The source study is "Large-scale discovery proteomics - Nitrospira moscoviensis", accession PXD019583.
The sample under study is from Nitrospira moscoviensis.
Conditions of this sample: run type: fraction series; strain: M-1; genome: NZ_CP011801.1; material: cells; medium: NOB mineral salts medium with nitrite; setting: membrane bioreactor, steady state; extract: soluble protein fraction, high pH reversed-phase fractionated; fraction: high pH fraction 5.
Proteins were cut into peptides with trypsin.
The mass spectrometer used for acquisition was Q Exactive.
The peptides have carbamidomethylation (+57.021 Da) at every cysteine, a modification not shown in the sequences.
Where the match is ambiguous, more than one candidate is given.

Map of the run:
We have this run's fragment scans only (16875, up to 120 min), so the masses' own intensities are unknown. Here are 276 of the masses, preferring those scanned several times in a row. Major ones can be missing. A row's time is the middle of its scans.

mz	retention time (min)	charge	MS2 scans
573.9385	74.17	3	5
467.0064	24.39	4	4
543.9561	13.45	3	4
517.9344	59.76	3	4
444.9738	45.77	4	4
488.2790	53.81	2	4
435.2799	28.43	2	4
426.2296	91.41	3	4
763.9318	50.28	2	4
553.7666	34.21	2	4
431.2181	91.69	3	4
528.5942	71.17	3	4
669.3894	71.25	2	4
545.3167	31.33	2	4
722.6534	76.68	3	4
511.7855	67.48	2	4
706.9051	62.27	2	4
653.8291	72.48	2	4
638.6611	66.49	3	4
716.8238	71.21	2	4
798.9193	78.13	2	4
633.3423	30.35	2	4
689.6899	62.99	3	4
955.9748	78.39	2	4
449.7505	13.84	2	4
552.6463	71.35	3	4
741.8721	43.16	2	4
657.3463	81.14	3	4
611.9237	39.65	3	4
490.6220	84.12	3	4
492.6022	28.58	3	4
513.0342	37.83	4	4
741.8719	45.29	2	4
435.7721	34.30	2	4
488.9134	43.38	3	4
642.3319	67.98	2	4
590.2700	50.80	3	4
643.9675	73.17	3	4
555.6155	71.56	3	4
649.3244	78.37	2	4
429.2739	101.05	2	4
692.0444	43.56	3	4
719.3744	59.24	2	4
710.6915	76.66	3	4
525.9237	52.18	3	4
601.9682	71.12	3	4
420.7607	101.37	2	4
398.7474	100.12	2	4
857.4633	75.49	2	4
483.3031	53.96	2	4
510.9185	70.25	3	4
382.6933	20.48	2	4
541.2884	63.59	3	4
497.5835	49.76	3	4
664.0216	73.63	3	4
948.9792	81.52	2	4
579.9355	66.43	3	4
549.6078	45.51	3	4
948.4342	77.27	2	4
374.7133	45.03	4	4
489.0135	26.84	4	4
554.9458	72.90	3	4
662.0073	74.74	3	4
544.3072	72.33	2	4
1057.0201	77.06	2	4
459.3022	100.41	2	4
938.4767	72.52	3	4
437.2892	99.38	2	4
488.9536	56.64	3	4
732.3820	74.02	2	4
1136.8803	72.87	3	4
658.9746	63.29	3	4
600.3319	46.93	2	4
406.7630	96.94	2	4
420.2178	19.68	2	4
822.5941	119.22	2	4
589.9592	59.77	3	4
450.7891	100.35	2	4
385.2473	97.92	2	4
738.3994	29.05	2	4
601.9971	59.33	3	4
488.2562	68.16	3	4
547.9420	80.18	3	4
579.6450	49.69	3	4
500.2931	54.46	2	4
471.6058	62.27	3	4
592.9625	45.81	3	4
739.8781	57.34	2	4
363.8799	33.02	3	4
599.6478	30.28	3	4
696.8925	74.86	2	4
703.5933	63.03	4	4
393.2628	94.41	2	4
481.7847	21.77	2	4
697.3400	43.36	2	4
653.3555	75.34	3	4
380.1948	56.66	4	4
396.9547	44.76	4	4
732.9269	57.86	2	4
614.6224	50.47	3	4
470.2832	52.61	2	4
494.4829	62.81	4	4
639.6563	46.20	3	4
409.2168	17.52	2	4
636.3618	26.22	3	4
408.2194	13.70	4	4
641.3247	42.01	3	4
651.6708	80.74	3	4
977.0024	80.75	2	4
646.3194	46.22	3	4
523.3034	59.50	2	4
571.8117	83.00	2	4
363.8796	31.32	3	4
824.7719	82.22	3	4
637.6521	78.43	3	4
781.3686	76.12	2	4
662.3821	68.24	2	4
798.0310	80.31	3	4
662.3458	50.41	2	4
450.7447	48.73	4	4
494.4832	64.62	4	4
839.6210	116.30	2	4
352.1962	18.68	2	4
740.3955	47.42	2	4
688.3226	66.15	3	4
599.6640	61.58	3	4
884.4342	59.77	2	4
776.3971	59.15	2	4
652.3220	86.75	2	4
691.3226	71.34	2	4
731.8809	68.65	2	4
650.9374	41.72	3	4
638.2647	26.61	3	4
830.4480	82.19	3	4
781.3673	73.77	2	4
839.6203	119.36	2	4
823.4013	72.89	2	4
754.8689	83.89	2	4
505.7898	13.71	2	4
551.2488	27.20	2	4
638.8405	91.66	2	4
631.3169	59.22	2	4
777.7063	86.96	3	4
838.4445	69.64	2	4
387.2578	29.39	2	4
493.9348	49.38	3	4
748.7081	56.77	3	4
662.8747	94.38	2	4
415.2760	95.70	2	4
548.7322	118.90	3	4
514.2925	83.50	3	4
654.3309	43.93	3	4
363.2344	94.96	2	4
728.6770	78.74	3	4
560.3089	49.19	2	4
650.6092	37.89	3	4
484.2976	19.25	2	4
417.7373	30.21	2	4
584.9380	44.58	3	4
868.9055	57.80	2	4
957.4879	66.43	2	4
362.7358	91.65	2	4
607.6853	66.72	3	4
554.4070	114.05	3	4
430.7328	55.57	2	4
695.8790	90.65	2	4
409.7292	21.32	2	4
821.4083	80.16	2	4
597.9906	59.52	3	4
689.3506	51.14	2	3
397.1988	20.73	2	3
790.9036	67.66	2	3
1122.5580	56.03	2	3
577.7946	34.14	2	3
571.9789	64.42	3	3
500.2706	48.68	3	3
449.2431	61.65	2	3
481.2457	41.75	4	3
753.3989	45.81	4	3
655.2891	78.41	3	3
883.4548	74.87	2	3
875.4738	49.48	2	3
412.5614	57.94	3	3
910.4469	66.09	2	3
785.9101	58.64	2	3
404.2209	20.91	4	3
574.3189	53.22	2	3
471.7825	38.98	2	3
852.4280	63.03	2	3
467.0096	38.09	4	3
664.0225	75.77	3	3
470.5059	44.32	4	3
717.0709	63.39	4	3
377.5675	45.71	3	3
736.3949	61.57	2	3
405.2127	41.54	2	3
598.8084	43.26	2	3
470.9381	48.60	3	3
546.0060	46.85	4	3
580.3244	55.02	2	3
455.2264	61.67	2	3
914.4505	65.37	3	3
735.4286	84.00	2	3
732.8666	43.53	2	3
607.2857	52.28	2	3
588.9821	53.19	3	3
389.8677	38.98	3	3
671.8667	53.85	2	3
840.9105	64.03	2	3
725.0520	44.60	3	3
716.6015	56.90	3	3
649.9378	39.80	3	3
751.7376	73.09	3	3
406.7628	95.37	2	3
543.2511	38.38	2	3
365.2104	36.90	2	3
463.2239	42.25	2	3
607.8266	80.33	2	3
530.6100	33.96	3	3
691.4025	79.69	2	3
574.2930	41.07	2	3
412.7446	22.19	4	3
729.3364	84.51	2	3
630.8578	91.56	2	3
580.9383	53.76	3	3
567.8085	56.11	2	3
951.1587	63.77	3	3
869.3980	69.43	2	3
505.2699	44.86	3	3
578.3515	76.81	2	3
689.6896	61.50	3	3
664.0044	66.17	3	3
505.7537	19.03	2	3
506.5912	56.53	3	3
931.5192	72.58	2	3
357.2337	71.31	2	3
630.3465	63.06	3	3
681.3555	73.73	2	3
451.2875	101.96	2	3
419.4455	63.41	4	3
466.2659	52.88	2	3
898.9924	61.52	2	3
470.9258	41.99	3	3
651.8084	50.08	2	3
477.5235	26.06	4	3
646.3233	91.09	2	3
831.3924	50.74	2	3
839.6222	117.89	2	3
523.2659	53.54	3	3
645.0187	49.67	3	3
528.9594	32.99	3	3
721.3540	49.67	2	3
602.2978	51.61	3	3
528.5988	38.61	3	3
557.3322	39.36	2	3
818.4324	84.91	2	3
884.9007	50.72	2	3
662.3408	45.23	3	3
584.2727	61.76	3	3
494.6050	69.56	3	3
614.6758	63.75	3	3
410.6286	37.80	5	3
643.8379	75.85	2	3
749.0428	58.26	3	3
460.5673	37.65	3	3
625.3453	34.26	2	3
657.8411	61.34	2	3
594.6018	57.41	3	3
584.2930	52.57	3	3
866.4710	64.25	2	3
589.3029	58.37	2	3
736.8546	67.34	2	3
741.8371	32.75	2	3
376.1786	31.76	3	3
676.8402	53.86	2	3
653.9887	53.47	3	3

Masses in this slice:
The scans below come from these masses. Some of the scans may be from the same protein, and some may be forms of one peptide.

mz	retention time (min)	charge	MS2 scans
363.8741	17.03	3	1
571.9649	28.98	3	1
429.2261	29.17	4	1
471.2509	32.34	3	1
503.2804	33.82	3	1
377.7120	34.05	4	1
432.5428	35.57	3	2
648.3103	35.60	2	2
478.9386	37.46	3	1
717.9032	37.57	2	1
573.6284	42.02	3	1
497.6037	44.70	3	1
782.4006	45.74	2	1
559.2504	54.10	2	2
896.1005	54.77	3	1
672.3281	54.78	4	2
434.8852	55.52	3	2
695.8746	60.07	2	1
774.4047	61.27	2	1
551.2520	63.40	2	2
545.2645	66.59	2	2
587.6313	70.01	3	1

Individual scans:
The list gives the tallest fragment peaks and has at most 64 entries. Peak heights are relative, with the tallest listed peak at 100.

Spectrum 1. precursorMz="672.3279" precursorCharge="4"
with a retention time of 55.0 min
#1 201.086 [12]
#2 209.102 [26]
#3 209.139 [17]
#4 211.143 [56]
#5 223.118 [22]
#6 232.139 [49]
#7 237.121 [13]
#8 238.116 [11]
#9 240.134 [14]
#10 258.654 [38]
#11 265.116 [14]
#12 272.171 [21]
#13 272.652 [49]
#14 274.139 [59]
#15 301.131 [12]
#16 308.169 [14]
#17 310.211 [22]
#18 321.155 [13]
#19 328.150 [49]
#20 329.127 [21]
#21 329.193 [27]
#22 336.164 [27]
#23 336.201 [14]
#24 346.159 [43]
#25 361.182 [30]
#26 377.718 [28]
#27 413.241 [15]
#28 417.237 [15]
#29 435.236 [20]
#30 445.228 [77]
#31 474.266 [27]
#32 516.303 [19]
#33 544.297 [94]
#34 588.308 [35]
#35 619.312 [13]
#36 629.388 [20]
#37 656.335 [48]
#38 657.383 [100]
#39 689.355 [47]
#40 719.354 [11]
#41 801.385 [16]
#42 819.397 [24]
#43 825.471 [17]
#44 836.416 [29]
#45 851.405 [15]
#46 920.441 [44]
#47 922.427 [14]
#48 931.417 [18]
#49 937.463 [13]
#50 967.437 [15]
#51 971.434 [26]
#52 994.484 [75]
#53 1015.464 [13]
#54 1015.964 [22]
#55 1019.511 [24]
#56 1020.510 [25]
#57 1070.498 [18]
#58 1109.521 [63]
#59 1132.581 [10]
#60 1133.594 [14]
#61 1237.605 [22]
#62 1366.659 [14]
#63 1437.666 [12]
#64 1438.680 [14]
Possible identities:
- HAHVVLPACTYAEKDGTFTNLEGR 99%
Source protein: Putative NADH-quinone oxidoreductase, subunit G (NITMOv2_0163, A0A0K2G6N0)
Assignments: 201.086 -> int(AE), 209.102 -> b_2, 211.143 -> int(LP), 223.118 -> b_4^2, 232.139 -> y_2, 237.121 -> int(TY-28), 265.116 -> int(TY), 272.652 -> b_5^2, 308.169 -> int(AHV), 310.211 -> int(VLP), 328.150 -> b_3-18, 329.127 -> int(PAC), 329.193 -> b_6^2, 336.201 -> int(HVV), 346.159 -> b_3, 361.182 -> y_3, 377.718 -> b_7^2, 413.241 -> b_8^2, 417.237 -> a_4, 445.228 -> b_4, 474.266 -> y_4, 516.303 -> a_5, 544.297 -> b_5, 588.308 -> y_5, 619.312 -> y_11^2, 629.388 -> a_6, 657.383 -> b_6, 689.355 -> y_6, 719.354 -> y_13^2, 819.397 -> y_7-17, 825.471 -> b_8, 836.416 -> y_7, 851.405 -> y_15^2, 920.441 -> y_8-17, 922.427 -> y_16-18^2, 931.417 -> y_16^2, 937.463 -> y_8, 994.484 -> y_9, 1015.464 -> y_18^2, 1015.964 -> y_18^2+i, 1109.521 -> y_10, 1237.605 -> y_11, 1366.659 -> y_12

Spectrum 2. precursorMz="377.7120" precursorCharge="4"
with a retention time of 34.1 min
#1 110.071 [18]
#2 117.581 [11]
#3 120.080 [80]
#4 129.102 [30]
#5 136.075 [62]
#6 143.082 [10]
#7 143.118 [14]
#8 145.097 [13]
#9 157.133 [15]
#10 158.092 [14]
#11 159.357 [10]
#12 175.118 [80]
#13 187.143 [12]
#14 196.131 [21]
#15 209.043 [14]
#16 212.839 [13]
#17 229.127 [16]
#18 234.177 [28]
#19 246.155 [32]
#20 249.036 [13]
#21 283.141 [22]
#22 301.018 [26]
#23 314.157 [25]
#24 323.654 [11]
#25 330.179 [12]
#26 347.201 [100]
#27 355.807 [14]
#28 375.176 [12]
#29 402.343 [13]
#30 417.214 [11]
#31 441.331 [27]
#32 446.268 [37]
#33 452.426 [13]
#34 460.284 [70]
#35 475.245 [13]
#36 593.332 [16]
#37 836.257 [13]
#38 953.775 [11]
Possible identities:
- QKHGADAIAGVITAR 90%
Source protein: Putative NADH-quinone oxidoreductase, subunit G (NITMOv2_0163, A0A0K2G6N0)
Assignments: 110.071 -> immonium H, 120.080 -> b_2-18^2, 158.092 -> y_1-17, 175.118 -> y_1, 229.127 -> y_2-17, 246.155 -> y_2, 330.179 -> y_3-17, 347.201 -> y_3, 460.284 -> y_4, 475.245 -> b_10^2

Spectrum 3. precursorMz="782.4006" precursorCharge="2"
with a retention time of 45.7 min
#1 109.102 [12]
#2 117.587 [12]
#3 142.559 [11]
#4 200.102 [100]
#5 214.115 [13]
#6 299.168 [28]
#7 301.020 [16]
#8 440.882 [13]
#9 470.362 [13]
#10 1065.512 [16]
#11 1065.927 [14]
Possible identities:
- AQVVTLDSAVTNM(+15.99)AK 60%
Source protein: Putative NADH-quinone oxidoreductase, subunit G (NITMOv2_0163, A0A0K2G6N0), if the peptide is right
Assignments: 200.102 -> b_2, 299.168 -> b_3, 1065.512 -> y_10

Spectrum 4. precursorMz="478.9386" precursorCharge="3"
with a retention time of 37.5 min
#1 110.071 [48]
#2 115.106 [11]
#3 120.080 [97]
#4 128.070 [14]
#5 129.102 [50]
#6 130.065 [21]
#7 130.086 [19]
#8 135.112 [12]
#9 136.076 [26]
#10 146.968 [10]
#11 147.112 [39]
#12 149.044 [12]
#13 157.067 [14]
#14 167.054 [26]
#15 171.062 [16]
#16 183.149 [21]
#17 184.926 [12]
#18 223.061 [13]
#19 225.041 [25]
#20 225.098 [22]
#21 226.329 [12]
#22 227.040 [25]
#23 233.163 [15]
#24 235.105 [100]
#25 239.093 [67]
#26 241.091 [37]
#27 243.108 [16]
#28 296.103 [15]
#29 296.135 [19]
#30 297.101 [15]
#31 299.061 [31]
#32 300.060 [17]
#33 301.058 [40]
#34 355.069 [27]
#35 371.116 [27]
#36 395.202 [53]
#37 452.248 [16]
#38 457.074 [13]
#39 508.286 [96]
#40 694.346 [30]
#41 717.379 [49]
Possible identities:
- HSAVLPIGGQNLTK 90%
Source protein: Cell division protein FtsA (ftsA, A0A0K2G7Y0)
Assignments: 110.071 -> immonium H, 129.102 -> y_1-18, 130.086 -> y_1-17, 147.112 -> y_1, 225.098 -> b_2, 243.108 -> int(GGQ), 296.135 -> b_3, 395.202 -> b_4, 508.286 -> b_5

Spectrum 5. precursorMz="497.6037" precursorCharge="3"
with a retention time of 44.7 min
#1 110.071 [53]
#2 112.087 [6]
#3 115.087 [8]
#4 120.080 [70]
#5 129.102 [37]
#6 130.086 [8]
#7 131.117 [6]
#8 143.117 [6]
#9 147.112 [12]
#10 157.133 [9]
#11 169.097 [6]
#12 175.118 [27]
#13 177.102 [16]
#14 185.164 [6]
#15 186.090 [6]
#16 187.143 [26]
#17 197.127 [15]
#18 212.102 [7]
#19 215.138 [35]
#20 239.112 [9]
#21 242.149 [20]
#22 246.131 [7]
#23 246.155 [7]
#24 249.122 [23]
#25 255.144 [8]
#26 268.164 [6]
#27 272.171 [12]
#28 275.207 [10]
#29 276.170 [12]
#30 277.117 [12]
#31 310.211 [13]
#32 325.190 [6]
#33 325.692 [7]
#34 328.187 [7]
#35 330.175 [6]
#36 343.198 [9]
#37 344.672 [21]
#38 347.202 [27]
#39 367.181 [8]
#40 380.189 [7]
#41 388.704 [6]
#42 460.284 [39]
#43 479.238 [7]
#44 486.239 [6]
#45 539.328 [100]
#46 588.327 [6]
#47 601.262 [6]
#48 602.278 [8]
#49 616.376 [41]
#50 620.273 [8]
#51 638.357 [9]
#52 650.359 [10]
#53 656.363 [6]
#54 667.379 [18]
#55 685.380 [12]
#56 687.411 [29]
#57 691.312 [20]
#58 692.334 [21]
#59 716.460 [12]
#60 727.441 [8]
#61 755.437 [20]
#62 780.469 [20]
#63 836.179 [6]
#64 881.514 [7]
Compared with scan 2, this peptide measures about 17.03 Da lighter. The peaks in common include that scan's y_1, y_2, y_3 and y_4.
Possible identities:
- (-17.03)-QKHGADAIAGVITAR 99%
Source protein: Putative NADH-quinone oxidoreductase, subunit G (NITMOv2_0163, A0A0K2G6N0)
Assignments: 110.071 -> immonium H, 112.087 -> immonium R-17, 175.118 -> y_1, 242.149 -> int(IAG), 246.155 -> y_2, 330.175 -> y_3-17, 347.202 -> y_3, 460.284 -> y_4, 616.376 -> y_6, 620.273 -> b_6, 687.411 -> y_7, 691.312 -> b_7

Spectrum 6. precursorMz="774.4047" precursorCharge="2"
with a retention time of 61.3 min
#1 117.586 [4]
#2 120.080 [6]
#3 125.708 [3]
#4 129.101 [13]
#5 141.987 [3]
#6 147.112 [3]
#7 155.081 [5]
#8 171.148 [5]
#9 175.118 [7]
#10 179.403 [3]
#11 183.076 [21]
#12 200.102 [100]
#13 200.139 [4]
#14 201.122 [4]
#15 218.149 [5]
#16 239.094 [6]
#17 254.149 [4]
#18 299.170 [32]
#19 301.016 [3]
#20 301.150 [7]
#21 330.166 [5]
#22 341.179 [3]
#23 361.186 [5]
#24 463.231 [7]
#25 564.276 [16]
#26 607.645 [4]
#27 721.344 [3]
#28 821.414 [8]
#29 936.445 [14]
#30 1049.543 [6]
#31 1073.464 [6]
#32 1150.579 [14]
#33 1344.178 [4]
Possible identities:
- AQVVTLDSAVTNMAK 99%
Source protein: Putative NADH-quinone oxidoreductase, subunit G (NITMOv2_0163, A0A0K2G6N0)
Assignments: 129.101 -> y_1-18, 147.112 -> y_1, 183.076 -> b_2-17, 200.102 -> b_2, 200.139 -> y_2-18, 201.122 -> y_2-17, 218.149 -> y_2, 299.170 -> b_3, 330.166 -> int(TLD), 463.231 -> y_4, 564.276 -> y_5, 821.414 -> y_8, 936.445 -> y_9, 1150.579 -> y_11

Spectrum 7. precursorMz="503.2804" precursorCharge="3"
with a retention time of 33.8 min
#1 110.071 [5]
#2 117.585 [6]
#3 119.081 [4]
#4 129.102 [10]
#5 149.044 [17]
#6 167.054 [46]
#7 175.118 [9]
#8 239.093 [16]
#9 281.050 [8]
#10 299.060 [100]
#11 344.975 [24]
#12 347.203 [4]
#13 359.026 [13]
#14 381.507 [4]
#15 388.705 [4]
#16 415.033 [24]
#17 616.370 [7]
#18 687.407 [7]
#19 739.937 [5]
Relative to scan 5, this peptide measures about 17.03 Da heavier. The peaks in common include that scan's y_1, y_3, y_6 and y_7.
Possible identities:
- QKHGADAIAGVITAR 90%
Source protein: Putative NADH-quinone oxidoreductase, subunit G (NITMOv2_0163, A0A0K2G6N0)
Assignments: 110.071 -> immonium H, 175.118 -> y_1, 347.203 -> y_3, 616.370 -> y_6, 687.407 -> y_7

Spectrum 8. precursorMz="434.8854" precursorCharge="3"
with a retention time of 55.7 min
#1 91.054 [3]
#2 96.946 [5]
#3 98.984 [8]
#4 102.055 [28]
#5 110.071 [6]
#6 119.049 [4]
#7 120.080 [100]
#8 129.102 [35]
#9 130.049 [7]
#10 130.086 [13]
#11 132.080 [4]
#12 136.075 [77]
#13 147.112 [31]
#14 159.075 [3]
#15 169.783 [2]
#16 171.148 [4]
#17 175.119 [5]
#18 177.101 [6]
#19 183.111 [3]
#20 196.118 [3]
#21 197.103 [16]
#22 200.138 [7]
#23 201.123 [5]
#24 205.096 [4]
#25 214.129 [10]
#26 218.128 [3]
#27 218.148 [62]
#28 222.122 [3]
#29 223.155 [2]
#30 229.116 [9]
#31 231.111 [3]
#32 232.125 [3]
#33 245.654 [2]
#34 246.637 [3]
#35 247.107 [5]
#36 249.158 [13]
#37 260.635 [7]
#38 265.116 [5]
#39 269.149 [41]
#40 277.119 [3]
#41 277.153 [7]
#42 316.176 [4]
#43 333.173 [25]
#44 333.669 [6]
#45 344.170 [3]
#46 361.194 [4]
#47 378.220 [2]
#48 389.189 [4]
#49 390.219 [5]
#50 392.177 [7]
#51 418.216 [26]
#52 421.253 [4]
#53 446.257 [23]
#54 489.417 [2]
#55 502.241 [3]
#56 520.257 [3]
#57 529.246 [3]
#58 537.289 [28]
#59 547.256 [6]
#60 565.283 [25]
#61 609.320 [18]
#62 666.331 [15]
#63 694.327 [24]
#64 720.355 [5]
Possible identities:
- GRFGFEYLDAK 99%
Source protein: Putative NADH-quinone oxidoreductase, subunit G (NITMOv2_0163, A0A0K2G6N0)
Assignments: 102.055 -> immonium E, 120.080 -> immonium F, 129.102 -> y_1-18, 130.086 -> y_1-17, 136.075 -> immonium Y, 147.112 -> y_1, 177.101 -> int(FG-28), 196.118 -> b_2-18, 197.103 -> b_2-17, 200.138 -> y_2-18, 201.123 -> y_2-17, 205.096 -> int(FG), 214.129 -> b_2, 218.148 -> y_2, 229.116 -> int(LD), 249.158 -> int(YL-28), 277.119 -> int(FE), 277.153 -> int(YL), 333.173 -> y_3, 344.170 -> b_3-17, 361.194 -> b_3, 390.219 -> a_4, 392.177 -> int(YLD), 418.216 -> b_4, 446.257 -> y_4, 537.289 -> a_5, 565.283 -> b_5, 609.320 -> y_5, 666.331 -> a_6, 694.327 -> b_6, 720.355 -> y_6-18

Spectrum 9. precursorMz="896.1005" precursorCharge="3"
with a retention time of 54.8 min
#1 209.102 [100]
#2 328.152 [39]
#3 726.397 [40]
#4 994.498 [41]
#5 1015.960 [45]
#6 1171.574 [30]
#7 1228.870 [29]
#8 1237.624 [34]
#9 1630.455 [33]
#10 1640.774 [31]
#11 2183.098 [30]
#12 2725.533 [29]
The same neutral mass as scan 1, at another charge and at about the same time. Recurring here: scan 1's b_2, y_9 and y_11.
Possible identities:
- HAHVVLPACTYAEKDGTFTNLEGR 60%
Source protein: Putative NADH-quinone oxidoreductase, subunit G (NITMOv2_0163, A0A0K2G6N0), if the peptide is right
Assignments: 209.102 -> b_2, 328.152 -> b_3-18, 994.498 -> y_9, 1237.624 -> y_11

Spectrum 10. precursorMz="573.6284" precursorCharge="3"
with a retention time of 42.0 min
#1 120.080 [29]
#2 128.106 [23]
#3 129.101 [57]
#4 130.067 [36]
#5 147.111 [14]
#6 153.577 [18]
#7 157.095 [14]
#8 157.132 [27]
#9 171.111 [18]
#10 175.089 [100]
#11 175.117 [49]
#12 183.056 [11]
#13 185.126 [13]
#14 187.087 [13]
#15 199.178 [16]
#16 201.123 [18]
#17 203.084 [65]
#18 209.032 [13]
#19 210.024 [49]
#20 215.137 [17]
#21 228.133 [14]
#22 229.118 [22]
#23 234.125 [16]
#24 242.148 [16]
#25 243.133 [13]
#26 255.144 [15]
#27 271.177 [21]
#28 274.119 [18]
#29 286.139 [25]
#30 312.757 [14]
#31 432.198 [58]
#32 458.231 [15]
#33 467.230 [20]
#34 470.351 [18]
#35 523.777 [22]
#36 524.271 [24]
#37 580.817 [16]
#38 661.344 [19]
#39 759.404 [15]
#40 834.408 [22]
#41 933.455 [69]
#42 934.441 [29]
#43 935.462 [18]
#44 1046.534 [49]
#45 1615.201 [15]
Possible identities:
- MAAGVEILGSQTKPCR via the M+1 peak 90%
Source protein: Pseudouridine synthase (NITMOv2_4296, A0A0K2GI77)
Assignments: 129.101 -> int(GV-28), 157.095 -> int(GV), 171.111 -> int(LG), 175.089 -> a_2, 175.117 -> y_1, 201.123 -> int(VE-28), 203.084 -> b_2, 215.137 -> int(EI-28), 228.133 -> int(AGV), 229.118 -> int(VE), 243.133 -> int(EI), 274.119 -> b_3, 286.139 -> int(GVE), 432.198 -> y_3, 458.231 -> y_8-18^2, 467.230 -> y_8^2, 523.777 -> y_9^2, 661.344 -> y_5, 933.455 -> y_8, 1046.534 -> y_9

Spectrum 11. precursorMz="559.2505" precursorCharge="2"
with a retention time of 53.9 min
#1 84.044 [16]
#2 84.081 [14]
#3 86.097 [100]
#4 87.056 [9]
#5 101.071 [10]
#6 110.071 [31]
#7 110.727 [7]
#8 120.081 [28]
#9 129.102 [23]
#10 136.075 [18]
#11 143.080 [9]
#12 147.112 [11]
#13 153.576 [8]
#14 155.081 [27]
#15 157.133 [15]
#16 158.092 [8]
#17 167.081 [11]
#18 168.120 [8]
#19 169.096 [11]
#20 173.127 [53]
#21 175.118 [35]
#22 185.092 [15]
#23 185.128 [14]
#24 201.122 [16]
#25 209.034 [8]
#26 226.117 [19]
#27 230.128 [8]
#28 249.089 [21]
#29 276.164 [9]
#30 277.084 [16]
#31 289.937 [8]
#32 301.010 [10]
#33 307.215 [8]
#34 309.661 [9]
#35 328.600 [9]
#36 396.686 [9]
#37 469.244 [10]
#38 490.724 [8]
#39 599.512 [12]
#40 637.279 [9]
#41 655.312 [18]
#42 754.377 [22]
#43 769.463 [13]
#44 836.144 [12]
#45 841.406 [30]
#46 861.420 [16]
Possible identities:
- M(+15.99)ESVGEFFR 99%
Source protein: Cytoskeleton protein RodZ-like C-terminal domain-containing protein (NITMOv2_3687, A0A0K2GGV8)
Assignments: 84.044 -> immonium E-18, 120.081 -> immonium F, 158.092 -> y_1-17, 175.118 -> y_1, 249.089 -> a_2, 277.084 -> b_2, 469.244 -> y_3, 655.312 -> y_5, 754.377 -> y_6, 841.406 -> y_7

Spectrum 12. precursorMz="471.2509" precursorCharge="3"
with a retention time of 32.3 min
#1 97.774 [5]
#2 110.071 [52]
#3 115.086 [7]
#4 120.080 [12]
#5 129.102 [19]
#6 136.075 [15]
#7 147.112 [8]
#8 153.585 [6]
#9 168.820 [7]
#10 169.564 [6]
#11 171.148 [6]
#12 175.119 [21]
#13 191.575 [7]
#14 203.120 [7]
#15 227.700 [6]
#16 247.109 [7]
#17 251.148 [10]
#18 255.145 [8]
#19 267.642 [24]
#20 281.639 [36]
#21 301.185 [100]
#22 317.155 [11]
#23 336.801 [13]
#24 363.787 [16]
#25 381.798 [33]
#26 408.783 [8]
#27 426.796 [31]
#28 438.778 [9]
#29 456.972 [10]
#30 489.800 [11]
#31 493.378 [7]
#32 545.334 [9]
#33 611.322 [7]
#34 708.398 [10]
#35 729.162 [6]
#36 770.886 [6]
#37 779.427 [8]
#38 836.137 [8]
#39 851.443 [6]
Possible identities:
- HLSSHAAYGSLLR 99%
Source protein: HTH cro/C1-type domain-containing protein (NITMOv2_0121, A0A0K2GKA1)
Assignments: 110.071 -> immonium H, 136.075 -> immonium Y, 175.119 -> y_1, 251.148 -> b_2, 281.639 -> b_5^2, 317.155 -> b_6^2, 545.334 -> y_5, 708.398 -> y_6, 779.427 -> y_7

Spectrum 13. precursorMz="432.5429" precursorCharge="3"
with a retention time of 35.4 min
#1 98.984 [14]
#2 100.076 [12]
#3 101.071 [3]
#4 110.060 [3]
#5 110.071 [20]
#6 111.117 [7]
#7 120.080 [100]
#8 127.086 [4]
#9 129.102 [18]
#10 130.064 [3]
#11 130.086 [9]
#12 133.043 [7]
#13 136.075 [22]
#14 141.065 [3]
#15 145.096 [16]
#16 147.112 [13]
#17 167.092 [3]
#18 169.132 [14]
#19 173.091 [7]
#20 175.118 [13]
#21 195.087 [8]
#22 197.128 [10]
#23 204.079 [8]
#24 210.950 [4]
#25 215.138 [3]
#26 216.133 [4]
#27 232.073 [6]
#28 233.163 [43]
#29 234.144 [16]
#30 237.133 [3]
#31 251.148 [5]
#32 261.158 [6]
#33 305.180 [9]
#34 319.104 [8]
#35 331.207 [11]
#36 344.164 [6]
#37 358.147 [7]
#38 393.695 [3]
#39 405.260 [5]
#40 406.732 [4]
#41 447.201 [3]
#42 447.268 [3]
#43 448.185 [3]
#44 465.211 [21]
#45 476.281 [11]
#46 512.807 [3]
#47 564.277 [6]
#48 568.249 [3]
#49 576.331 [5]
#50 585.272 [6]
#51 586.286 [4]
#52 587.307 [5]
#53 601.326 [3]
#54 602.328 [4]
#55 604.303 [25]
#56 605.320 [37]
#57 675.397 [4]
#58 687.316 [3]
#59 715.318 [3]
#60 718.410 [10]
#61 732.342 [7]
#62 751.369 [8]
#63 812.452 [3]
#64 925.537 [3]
Possible identities:
- YGHLNFVCASK 99%
Source protein: Putative NADH-quinone oxidoreductase, subunit G (NITMOv2_0163, A0A0K2G6N0)
Assignments: 110.071 -> immonium H, 120.080 -> immonium F, 129.102 -> y_1-18, 130.086 -> y_1-17, 133.043 -> immonium C(cam), 136.075 -> immonium Y, 147.112 -> y_1, 216.133 -> y_2-18, 234.144 -> y_2, 305.180 -> y_3, 319.104 -> int(CAS), 358.147 -> b_3, 447.201 -> y_4-18, 448.185 -> y_4-17, 465.211 -> y_4, 564.277 -> y_5, 568.249 -> b_5-17, 585.272 -> b_5, 715.318 -> b_6-17, 732.342 -> b_6

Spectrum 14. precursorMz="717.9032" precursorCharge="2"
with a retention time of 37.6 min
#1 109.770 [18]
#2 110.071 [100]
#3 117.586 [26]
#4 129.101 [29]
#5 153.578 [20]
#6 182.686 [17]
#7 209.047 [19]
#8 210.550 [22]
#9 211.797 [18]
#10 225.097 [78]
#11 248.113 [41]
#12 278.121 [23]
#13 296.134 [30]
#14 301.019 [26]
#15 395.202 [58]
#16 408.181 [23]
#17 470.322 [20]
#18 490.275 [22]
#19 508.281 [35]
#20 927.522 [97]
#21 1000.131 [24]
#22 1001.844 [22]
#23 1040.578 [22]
The same neutral mass as scan 4, at another charge and at about the same time. Shared peaks include that scan's b_2, b_3, b_4 and b_5.
Possible identities:
- HSAVLPIGGQNLTK 90%
Source protein: Cell division protein FtsA (ftsA, A0A0K2G7Y0)
Assignments: 110.071 -> immonium H, 129.101 -> y_1-18, 225.097 -> b_2, 278.121 -> b_3-18, 296.134 -> b_3, 395.202 -> b_4, 490.275 -> b_5-18, 508.281 -> b_5, 927.522 -> y_9

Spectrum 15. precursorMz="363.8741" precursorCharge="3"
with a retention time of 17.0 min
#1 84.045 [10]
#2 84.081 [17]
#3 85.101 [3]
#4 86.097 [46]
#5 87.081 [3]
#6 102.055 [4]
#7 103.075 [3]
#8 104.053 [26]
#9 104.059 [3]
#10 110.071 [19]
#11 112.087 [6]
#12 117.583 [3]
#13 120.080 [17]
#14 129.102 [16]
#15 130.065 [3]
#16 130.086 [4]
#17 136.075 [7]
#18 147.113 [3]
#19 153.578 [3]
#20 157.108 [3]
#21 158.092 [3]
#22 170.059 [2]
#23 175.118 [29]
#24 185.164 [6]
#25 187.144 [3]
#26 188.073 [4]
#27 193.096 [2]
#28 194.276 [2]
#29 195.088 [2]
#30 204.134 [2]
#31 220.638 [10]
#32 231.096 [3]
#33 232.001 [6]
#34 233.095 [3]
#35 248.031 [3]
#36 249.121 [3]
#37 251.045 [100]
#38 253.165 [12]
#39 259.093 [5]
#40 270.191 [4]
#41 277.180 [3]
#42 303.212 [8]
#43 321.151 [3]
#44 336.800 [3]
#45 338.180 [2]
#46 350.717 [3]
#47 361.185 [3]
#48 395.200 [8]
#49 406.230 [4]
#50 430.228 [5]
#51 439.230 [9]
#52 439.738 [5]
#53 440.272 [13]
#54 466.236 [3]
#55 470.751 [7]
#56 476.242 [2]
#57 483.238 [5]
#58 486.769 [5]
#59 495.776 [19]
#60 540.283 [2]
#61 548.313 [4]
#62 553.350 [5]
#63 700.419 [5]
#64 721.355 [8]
Possible identities:
- VIRPGTAGYR 99%
Source protein: Arginine biosynthesis bifunctional protein ArgJ (argJ, A0A0K2GBD1)
Assignments: 86.097 -> immonium L/I, 112.087 -> immonium R-17, 136.075 -> immonium Y, 157.108 -> y_1-18, 158.092 -> y_1-17, 175.118 -> y_1, 185.164 -> a_2, 253.165 -> b_5-18^2, 321.151 -> y_2-17, 338.180 -> y_2, 361.185 -> y_7^2, 395.200 -> y_3, 430.228 -> y_8-18^2, 439.230 -> y_8^2, 466.236 -> y_4, 486.769 -> y_9-18^2, 495.776 -> y_9^2, 721.355 -> y_7

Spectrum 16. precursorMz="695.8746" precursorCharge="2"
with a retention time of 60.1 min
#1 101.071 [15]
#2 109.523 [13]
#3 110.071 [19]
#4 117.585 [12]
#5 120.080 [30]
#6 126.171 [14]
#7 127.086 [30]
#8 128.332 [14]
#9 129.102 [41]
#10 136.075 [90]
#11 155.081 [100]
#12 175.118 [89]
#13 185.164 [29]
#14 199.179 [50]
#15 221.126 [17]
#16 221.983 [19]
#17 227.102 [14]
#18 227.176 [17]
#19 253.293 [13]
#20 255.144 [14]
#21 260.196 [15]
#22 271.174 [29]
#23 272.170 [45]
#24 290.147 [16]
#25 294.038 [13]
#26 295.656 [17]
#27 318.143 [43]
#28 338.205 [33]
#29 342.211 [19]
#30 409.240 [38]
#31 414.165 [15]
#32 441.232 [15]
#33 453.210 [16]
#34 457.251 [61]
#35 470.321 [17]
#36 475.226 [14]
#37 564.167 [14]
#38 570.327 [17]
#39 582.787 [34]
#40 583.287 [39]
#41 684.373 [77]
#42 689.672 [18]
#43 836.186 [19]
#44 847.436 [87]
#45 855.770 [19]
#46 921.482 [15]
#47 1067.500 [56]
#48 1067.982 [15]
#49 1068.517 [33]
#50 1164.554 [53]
Possible identities:
- LLPGYYNLGQPR 99%
Source protein: Putative NADH-quinone oxidoreductase, subunit G (NITMOv2_0163, A0A0K2G6N0)
Assignments: 101.071 -> immonium Q, 136.075 -> immonium Y, 175.118 -> y_1, 199.179 -> a_2, 227.176 -> b_2, 255.144 -> y_2-17, 272.170 -> y_2, 318.143 -> int(PGY), 457.251 -> y_4, 570.327 -> y_5, 582.787 -> y_10^2, 583.287 -> y_10^2+i, 684.373 -> y_6, 847.436 -> y_7, 1164.554 -> y_10

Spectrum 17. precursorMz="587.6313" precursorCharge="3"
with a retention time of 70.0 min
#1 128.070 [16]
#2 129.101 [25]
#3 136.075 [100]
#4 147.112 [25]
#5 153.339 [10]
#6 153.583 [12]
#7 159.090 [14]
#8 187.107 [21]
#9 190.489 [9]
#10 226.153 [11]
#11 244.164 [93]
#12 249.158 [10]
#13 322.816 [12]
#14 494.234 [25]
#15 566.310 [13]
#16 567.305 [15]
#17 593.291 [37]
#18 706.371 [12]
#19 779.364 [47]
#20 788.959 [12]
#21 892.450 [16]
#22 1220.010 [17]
Possible identities:
- LGDHAVADIYIFSDPK 90%
Source protein: Uncharacterized protein (NITMOv2_1109, A0A0K2G9C6)
Assignments: 129.101 -> y_1-18, 136.075 -> immonium Y, 147.112 -> y_1, 226.153 -> y_2-18, 244.164 -> y_2, 494.234 -> b_5, 593.291 -> y_5, 706.371 -> y_6, 779.364 -> b_8, 892.450 -> b_9

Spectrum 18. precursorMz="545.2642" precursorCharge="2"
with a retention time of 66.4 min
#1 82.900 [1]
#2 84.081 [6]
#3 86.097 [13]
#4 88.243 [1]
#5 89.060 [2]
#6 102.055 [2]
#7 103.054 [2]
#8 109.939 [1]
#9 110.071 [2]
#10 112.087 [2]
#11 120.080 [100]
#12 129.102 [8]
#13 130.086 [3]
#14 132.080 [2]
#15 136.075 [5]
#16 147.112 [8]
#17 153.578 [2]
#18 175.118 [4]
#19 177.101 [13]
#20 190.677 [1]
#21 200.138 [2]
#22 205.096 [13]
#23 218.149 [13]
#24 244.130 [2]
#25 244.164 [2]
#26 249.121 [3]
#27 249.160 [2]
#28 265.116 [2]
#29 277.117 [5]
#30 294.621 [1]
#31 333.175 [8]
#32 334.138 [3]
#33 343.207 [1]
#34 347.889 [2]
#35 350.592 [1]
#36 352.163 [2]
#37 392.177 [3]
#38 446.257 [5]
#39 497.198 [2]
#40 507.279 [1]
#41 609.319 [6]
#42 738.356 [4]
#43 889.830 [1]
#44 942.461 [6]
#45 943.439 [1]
Against scan 8, the neutral mass is about 213.12 Da lighter. The peaks in common include that scan's y_1, y_2, y_3, y_4 and y_5. Shifted by that mass: that scan's b_4 to 205.096 (b_2 here), b_5 to 352.163 (b_3 here).
Possible identities:
- FGFEYLDAK 99%
Source protein: Putative NADH-quinone oxidoreductase, subunit G (NITMOv2_0163, A0A0K2G6N0)
Assignments: 84.081 -> immonium K-17, 86.097 -> immonium L/I, 102.055 -> immonium E, 120.080 -> immonium F, 129.102 -> y_1-18, 130.086 -> y_1-17, 136.075 -> immonium Y, 147.112 -> y_1, 177.101 -> a_2, 200.138 -> y_2-18, 205.096 -> b_2, 218.149 -> y_2, 249.121 -> int(FE-28), 277.117 -> int(FE), 333.175 -> y_3, 334.138 -> int(GFE), 352.163 -> b_3, 392.177 -> int(YLD), 446.257 -> y_4, 497.198 -> int(GFEY), 609.319 -> y_5, 738.356 -> y_6

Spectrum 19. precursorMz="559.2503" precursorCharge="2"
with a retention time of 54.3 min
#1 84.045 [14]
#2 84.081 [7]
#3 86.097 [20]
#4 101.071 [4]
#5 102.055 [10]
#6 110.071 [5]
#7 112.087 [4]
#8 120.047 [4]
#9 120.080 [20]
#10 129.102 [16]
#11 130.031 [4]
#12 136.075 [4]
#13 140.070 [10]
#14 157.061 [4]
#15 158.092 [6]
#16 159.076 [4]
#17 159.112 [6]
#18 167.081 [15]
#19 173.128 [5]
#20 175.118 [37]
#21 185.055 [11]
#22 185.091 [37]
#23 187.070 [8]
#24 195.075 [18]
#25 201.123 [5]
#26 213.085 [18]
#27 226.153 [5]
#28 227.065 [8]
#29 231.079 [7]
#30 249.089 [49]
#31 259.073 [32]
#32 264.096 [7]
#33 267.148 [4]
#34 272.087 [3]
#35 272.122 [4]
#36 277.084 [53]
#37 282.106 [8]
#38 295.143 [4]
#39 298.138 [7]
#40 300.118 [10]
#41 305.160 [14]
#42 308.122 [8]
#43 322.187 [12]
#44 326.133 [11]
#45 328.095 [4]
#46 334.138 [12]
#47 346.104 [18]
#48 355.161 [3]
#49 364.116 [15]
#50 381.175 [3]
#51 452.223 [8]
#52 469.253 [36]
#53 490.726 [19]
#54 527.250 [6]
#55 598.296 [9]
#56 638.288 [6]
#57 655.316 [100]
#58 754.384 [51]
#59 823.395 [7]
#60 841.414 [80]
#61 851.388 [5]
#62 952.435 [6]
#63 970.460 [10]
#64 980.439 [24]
Same precursor as scan 11 and at about the same time. Shared peaks include scan 11's b_2, y_1, y_3, y_5, y_6 and y_7.
Possible identities:
- M(+15.99)ESVGEFFR 99%
Source protein: Cytoskeleton protein RodZ-like C-terminal domain-containing protein (NITMOv2_3687, A0A0K2GGV8)
Assignments: 84.045 -> immonium E-18, 102.055 -> immonium E, 112.087 -> immonium R-17, 120.047 -> a_1, 120.080 -> immonium F, 158.092 -> y_1-17, 159.076 -> int(GE-28), 175.118 -> y_1, 187.070 -> int(GE), 213.085 -> b_2-64, 249.089 -> a_2, 259.073 -> b_2-18, 267.148 -> int(FF-28), 277.084 -> b_2, 295.143 -> int(FF), 300.118 -> b_3-64, 305.160 -> y_2-17, 322.187 -> y_2, 334.138 -> int(GEF), 346.104 -> b_3-18, 364.116 -> b_3, 452.223 -> y_3-17, 469.253 -> y_3, 527.250 -> p-64^2, 598.296 -> y_4, 638.288 -> y_5-17, 655.316 -> y_5, 754.384 -> y_6, 841.414 -> y_7, 970.460 -> y_8

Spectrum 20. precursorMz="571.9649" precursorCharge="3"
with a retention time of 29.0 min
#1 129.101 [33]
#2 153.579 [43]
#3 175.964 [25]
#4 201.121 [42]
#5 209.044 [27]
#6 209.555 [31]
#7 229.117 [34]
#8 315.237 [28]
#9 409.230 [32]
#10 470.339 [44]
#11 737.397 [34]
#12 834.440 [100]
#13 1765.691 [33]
Possible identities:
- LDGTLGSHVPPTTPGHK 60%
Source protein: Uncharacterized protein (NITMOv2_1109, A0A0K2G9C6), if the peptide is right
Assignments: 129.101 -> y_1-18, 201.121 -> a_2, 229.117 -> b_2, 737.397 -> y_7, 834.440 -> y_8

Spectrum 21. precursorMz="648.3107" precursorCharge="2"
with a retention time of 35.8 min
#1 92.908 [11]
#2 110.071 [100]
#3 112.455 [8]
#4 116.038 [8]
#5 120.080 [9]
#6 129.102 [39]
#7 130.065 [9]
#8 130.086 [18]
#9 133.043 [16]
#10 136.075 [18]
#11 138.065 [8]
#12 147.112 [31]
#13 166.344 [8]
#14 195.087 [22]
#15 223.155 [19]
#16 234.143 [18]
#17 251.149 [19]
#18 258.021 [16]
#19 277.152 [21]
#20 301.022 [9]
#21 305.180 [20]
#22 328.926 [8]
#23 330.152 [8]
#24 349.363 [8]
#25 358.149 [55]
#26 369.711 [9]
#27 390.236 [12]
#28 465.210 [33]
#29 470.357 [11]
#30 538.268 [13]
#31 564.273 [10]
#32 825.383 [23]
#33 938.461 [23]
The same neutral mass as scan 13, in a different charge state and at about the same time. Recurring here: that scan's b_3, y_1, y_2, y_3, y_4 and y_5.
Possible identities:
- YGHLNFVCASK 99%
Source protein: Putative NADH-quinone oxidoreductase, subunit G (NITMOv2_0163, A0A0K2G6N0)
Assignments: 110.071 -> immonium H, 120.080 -> immonium F, 129.102 -> y_1-18, 130.086 -> y_1-17, 133.043 -> immonium C(cam), 136.075 -> immonium Y, 147.112 -> y_1, 195.087 -> int(GH), 223.155 -> int(HL-28), 234.143 -> y_2, 251.149 -> int(HL), 305.180 -> y_3, 330.152 -> a_3, 358.149 -> b_3, 465.210 -> y_4, 538.268 -> y_9^2, 564.273 -> y_5, 825.383 -> y_7

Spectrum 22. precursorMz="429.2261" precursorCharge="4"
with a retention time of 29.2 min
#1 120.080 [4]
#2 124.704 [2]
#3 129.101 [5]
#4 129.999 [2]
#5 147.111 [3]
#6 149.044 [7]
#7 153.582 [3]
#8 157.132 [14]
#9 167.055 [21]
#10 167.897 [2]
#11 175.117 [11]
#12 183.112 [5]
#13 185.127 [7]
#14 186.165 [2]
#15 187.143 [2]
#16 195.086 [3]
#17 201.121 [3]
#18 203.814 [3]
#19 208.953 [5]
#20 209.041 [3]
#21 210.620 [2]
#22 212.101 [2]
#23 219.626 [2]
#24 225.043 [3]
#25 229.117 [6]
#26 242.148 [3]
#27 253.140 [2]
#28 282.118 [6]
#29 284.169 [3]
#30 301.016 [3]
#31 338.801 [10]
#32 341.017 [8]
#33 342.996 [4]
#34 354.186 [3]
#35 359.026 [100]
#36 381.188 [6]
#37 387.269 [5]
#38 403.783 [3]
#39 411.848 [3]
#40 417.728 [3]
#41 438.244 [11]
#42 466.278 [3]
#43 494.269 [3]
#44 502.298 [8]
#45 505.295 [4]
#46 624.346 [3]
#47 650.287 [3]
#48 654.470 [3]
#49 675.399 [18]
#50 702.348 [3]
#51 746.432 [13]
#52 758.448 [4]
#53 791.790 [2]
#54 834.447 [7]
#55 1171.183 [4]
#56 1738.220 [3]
Possible identities:
- LDGTLGSHVPPTTPGHK 90%
Source protein: Uncharacterized protein (NITMOv2_1109, A0A0K2G9C6)
Assignments: 129.101 -> y_1-18, 147.111 -> y_1, 201.121 -> a_2, 219.626 -> y_4^2, 229.117 -> b_2, 284.169 -> y_2, 417.728 -> y_8^2, 438.244 -> y_4, 834.447 -> y_8

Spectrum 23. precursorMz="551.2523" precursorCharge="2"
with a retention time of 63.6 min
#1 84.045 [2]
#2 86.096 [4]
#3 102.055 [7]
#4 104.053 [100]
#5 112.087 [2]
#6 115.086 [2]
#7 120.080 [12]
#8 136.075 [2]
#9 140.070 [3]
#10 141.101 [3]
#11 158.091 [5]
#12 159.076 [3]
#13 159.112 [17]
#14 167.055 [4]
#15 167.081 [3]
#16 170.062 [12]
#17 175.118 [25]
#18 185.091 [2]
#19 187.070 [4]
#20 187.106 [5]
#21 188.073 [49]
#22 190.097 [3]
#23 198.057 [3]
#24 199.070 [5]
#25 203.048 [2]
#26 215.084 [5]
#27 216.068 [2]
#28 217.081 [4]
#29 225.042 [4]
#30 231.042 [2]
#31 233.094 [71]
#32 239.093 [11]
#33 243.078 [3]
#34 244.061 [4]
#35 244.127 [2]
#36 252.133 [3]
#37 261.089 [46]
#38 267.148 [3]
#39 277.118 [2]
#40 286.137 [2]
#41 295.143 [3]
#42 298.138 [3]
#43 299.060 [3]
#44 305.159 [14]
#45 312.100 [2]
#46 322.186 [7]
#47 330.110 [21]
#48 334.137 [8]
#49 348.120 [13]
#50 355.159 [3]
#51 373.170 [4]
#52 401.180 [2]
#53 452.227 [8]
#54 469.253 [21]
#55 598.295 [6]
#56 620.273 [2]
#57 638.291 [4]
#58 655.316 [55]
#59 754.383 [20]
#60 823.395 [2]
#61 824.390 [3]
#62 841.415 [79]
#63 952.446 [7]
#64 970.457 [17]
Against scan 19, this peptide measures about 16.00 Da lighter. Recurring here: that scan's y_1, y_2, y_3, y_4, y_5, y_6, y_7 and y_8. Moved by the same mass: that scan's b_2 to 261.089, b_3 to 348.120.
Possible identities:
- MESVGEFFR 99%
Source protein: Cytoskeleton protein RodZ-like C-terminal domain-containing protein (NITMOv2_3687, A0A0K2GGV8)
Assignments: 84.045 -> immonium E-18, 102.055 -> immonium E, 104.053 -> immonium M, 112.087 -> immonium R-17, 120.080 -> immonium F, 158.091 -> y_1-17, 159.076 -> int(GE-28), 159.112 -> int(SV-28), 175.118 -> y_1, 187.070 -> int(GE), 187.106 -> int(SV), 199.070 -> int(ES-18), 217.081 -> int(ES), 233.094 -> a_2, 243.078 -> b_2-18, 244.127 -> int(SVG), 261.089 -> b_2, 267.148 -> int(FF-28), 277.118 -> int(EF), 286.137 -> int(VGE), 295.143 -> int(FF), 305.159 -> y_2-17, 322.186 -> y_2, 330.110 -> b_3-18, 334.137 -> int(GEF), 348.120 -> b_3, 373.170 -> int(ESVG), 452.227 -> y_3-17, 469.253 -> y_3, 598.295 -> y_4, 638.291 -> y_5-17, 655.316 -> y_5, 754.383 -> y_6, 824.390 -> y_7-17, 841.415 -> y_7, 952.446 -> y_8-18, 970.457 -> y_8

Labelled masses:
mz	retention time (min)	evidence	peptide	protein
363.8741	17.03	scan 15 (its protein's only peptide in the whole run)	VIRPGTAGYR	argJ (rests on one peptide)
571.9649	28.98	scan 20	LDGTLGSHVPPTTPGHK (uncertain)	Uncharacterized protein (A0A0K2G9C6), if the peptide is right
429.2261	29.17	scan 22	LDGTLGSHVPPTTPGHK	Uncharacterized protein (A0A0K2G9C6)
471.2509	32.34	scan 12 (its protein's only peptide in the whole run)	HLSSHAAYGSLLR	HTH cro/C1-type domain-containing protein (A0A0K2GKA1) (rests on one peptide)
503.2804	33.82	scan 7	QKHGADAIAGVITAR	Putative NADH-quinone oxidoreductase, subunit G (A0A0K2G6N0)
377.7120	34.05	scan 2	QKHGADAIAGVITAR	Putative NADH-quinone oxidoreductase, subunit G (A0A0K2G6N0)
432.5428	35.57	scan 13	YGHLNFVCASK	Putative NADH-quinone oxidoreductase, subunit G (A0A0K2G6N0)
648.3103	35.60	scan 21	YGHLNFVCASK	Putative NADH-quinone oxidoreductase, subunit G (A0A0K2G6N0)
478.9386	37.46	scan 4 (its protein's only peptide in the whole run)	HSAVLPIGGQNLTK	ftsA (rests on one peptide)
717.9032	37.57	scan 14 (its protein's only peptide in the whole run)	HSAVLPIGGQNLTK	ftsA (rests on one peptide)
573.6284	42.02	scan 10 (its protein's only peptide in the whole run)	MAAGVEILGSQTKPCR via the M+1 peak	Pseudouridine synthase (A0A0K2GI77) (rests on one peptide)
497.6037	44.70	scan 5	(-17.03)-QKHGADAIAGVITAR	Putative NADH-quinone oxidoreductase, subunit G (A0A0K2G6N0)
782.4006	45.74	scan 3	AQVVTLDSAVTNM(+15.99)AK (uncertain)	Putative NADH-quinone oxidoreductase, subunit G (A0A0K2G6N0), if the peptide is right
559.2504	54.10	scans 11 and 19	M(+15.99)ESVGEFFR	Cytoskeleton protein RodZ-like C-terminal domain-containing protein (A0A0K2GGV8)
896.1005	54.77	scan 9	HAHVVLPACTYAEKDGTFTNLEGR (uncertain)	Putative NADH-quinone oxidoreductase, subunit G (A0A0K2G6N0), if the peptide is right
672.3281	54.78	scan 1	HAHVVLPACTYAEKDGTFTNLEGR	Putative NADH-quinone oxidoreductase, subunit G (A0A0K2G6N0)
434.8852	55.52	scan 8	GRFGFEYLDAK	Putative NADH-quinone oxidoreductase, subunit G (A0A0K2G6N0)
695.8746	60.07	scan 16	LLPGYYNLGQPR	Putative NADH-quinone oxidoreductase, subunit G (A0A0K2G6N0)
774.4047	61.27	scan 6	AQVVTLDSAVTNMAK	Putative NADH-quinone oxidoreductase, subunit G (A0A0K2G6N0)
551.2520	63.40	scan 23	MESVGEFFR	Cytoskeleton protein RodZ-like C-terminal domain-containing protein (A0A0K2GGV8)
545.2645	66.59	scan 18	FGFEYLDAK	Putative NADH-quinone oxidoreductase, subunit G (A0A0K2G6N0)
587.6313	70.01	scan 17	LGDHAVADIYIFSDPK	Uncharacterized protein (A0A0K2G9C6)

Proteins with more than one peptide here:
- Scans 1, 2, 5, 6, 7, 8, 13, 16, 18 and 21: 7 peptides of Putative NADH-quinone oxidoreductase, subunit G (NITMOv2_0163, A0A0K2G6N0). These scans cover residues 283-293, 328-342, 370-380, 428-442, 670-693 and 740-751 of its 901 residues. Scans 3 and 9 may belong here too.
- Scans 17 and 22: 2 peptides of Uncharacterized protein (NITMOv2_1109, A0A0K2G9C6). These scans cover residues 103-135 of its 205 residues. Scan 20 may belong here too.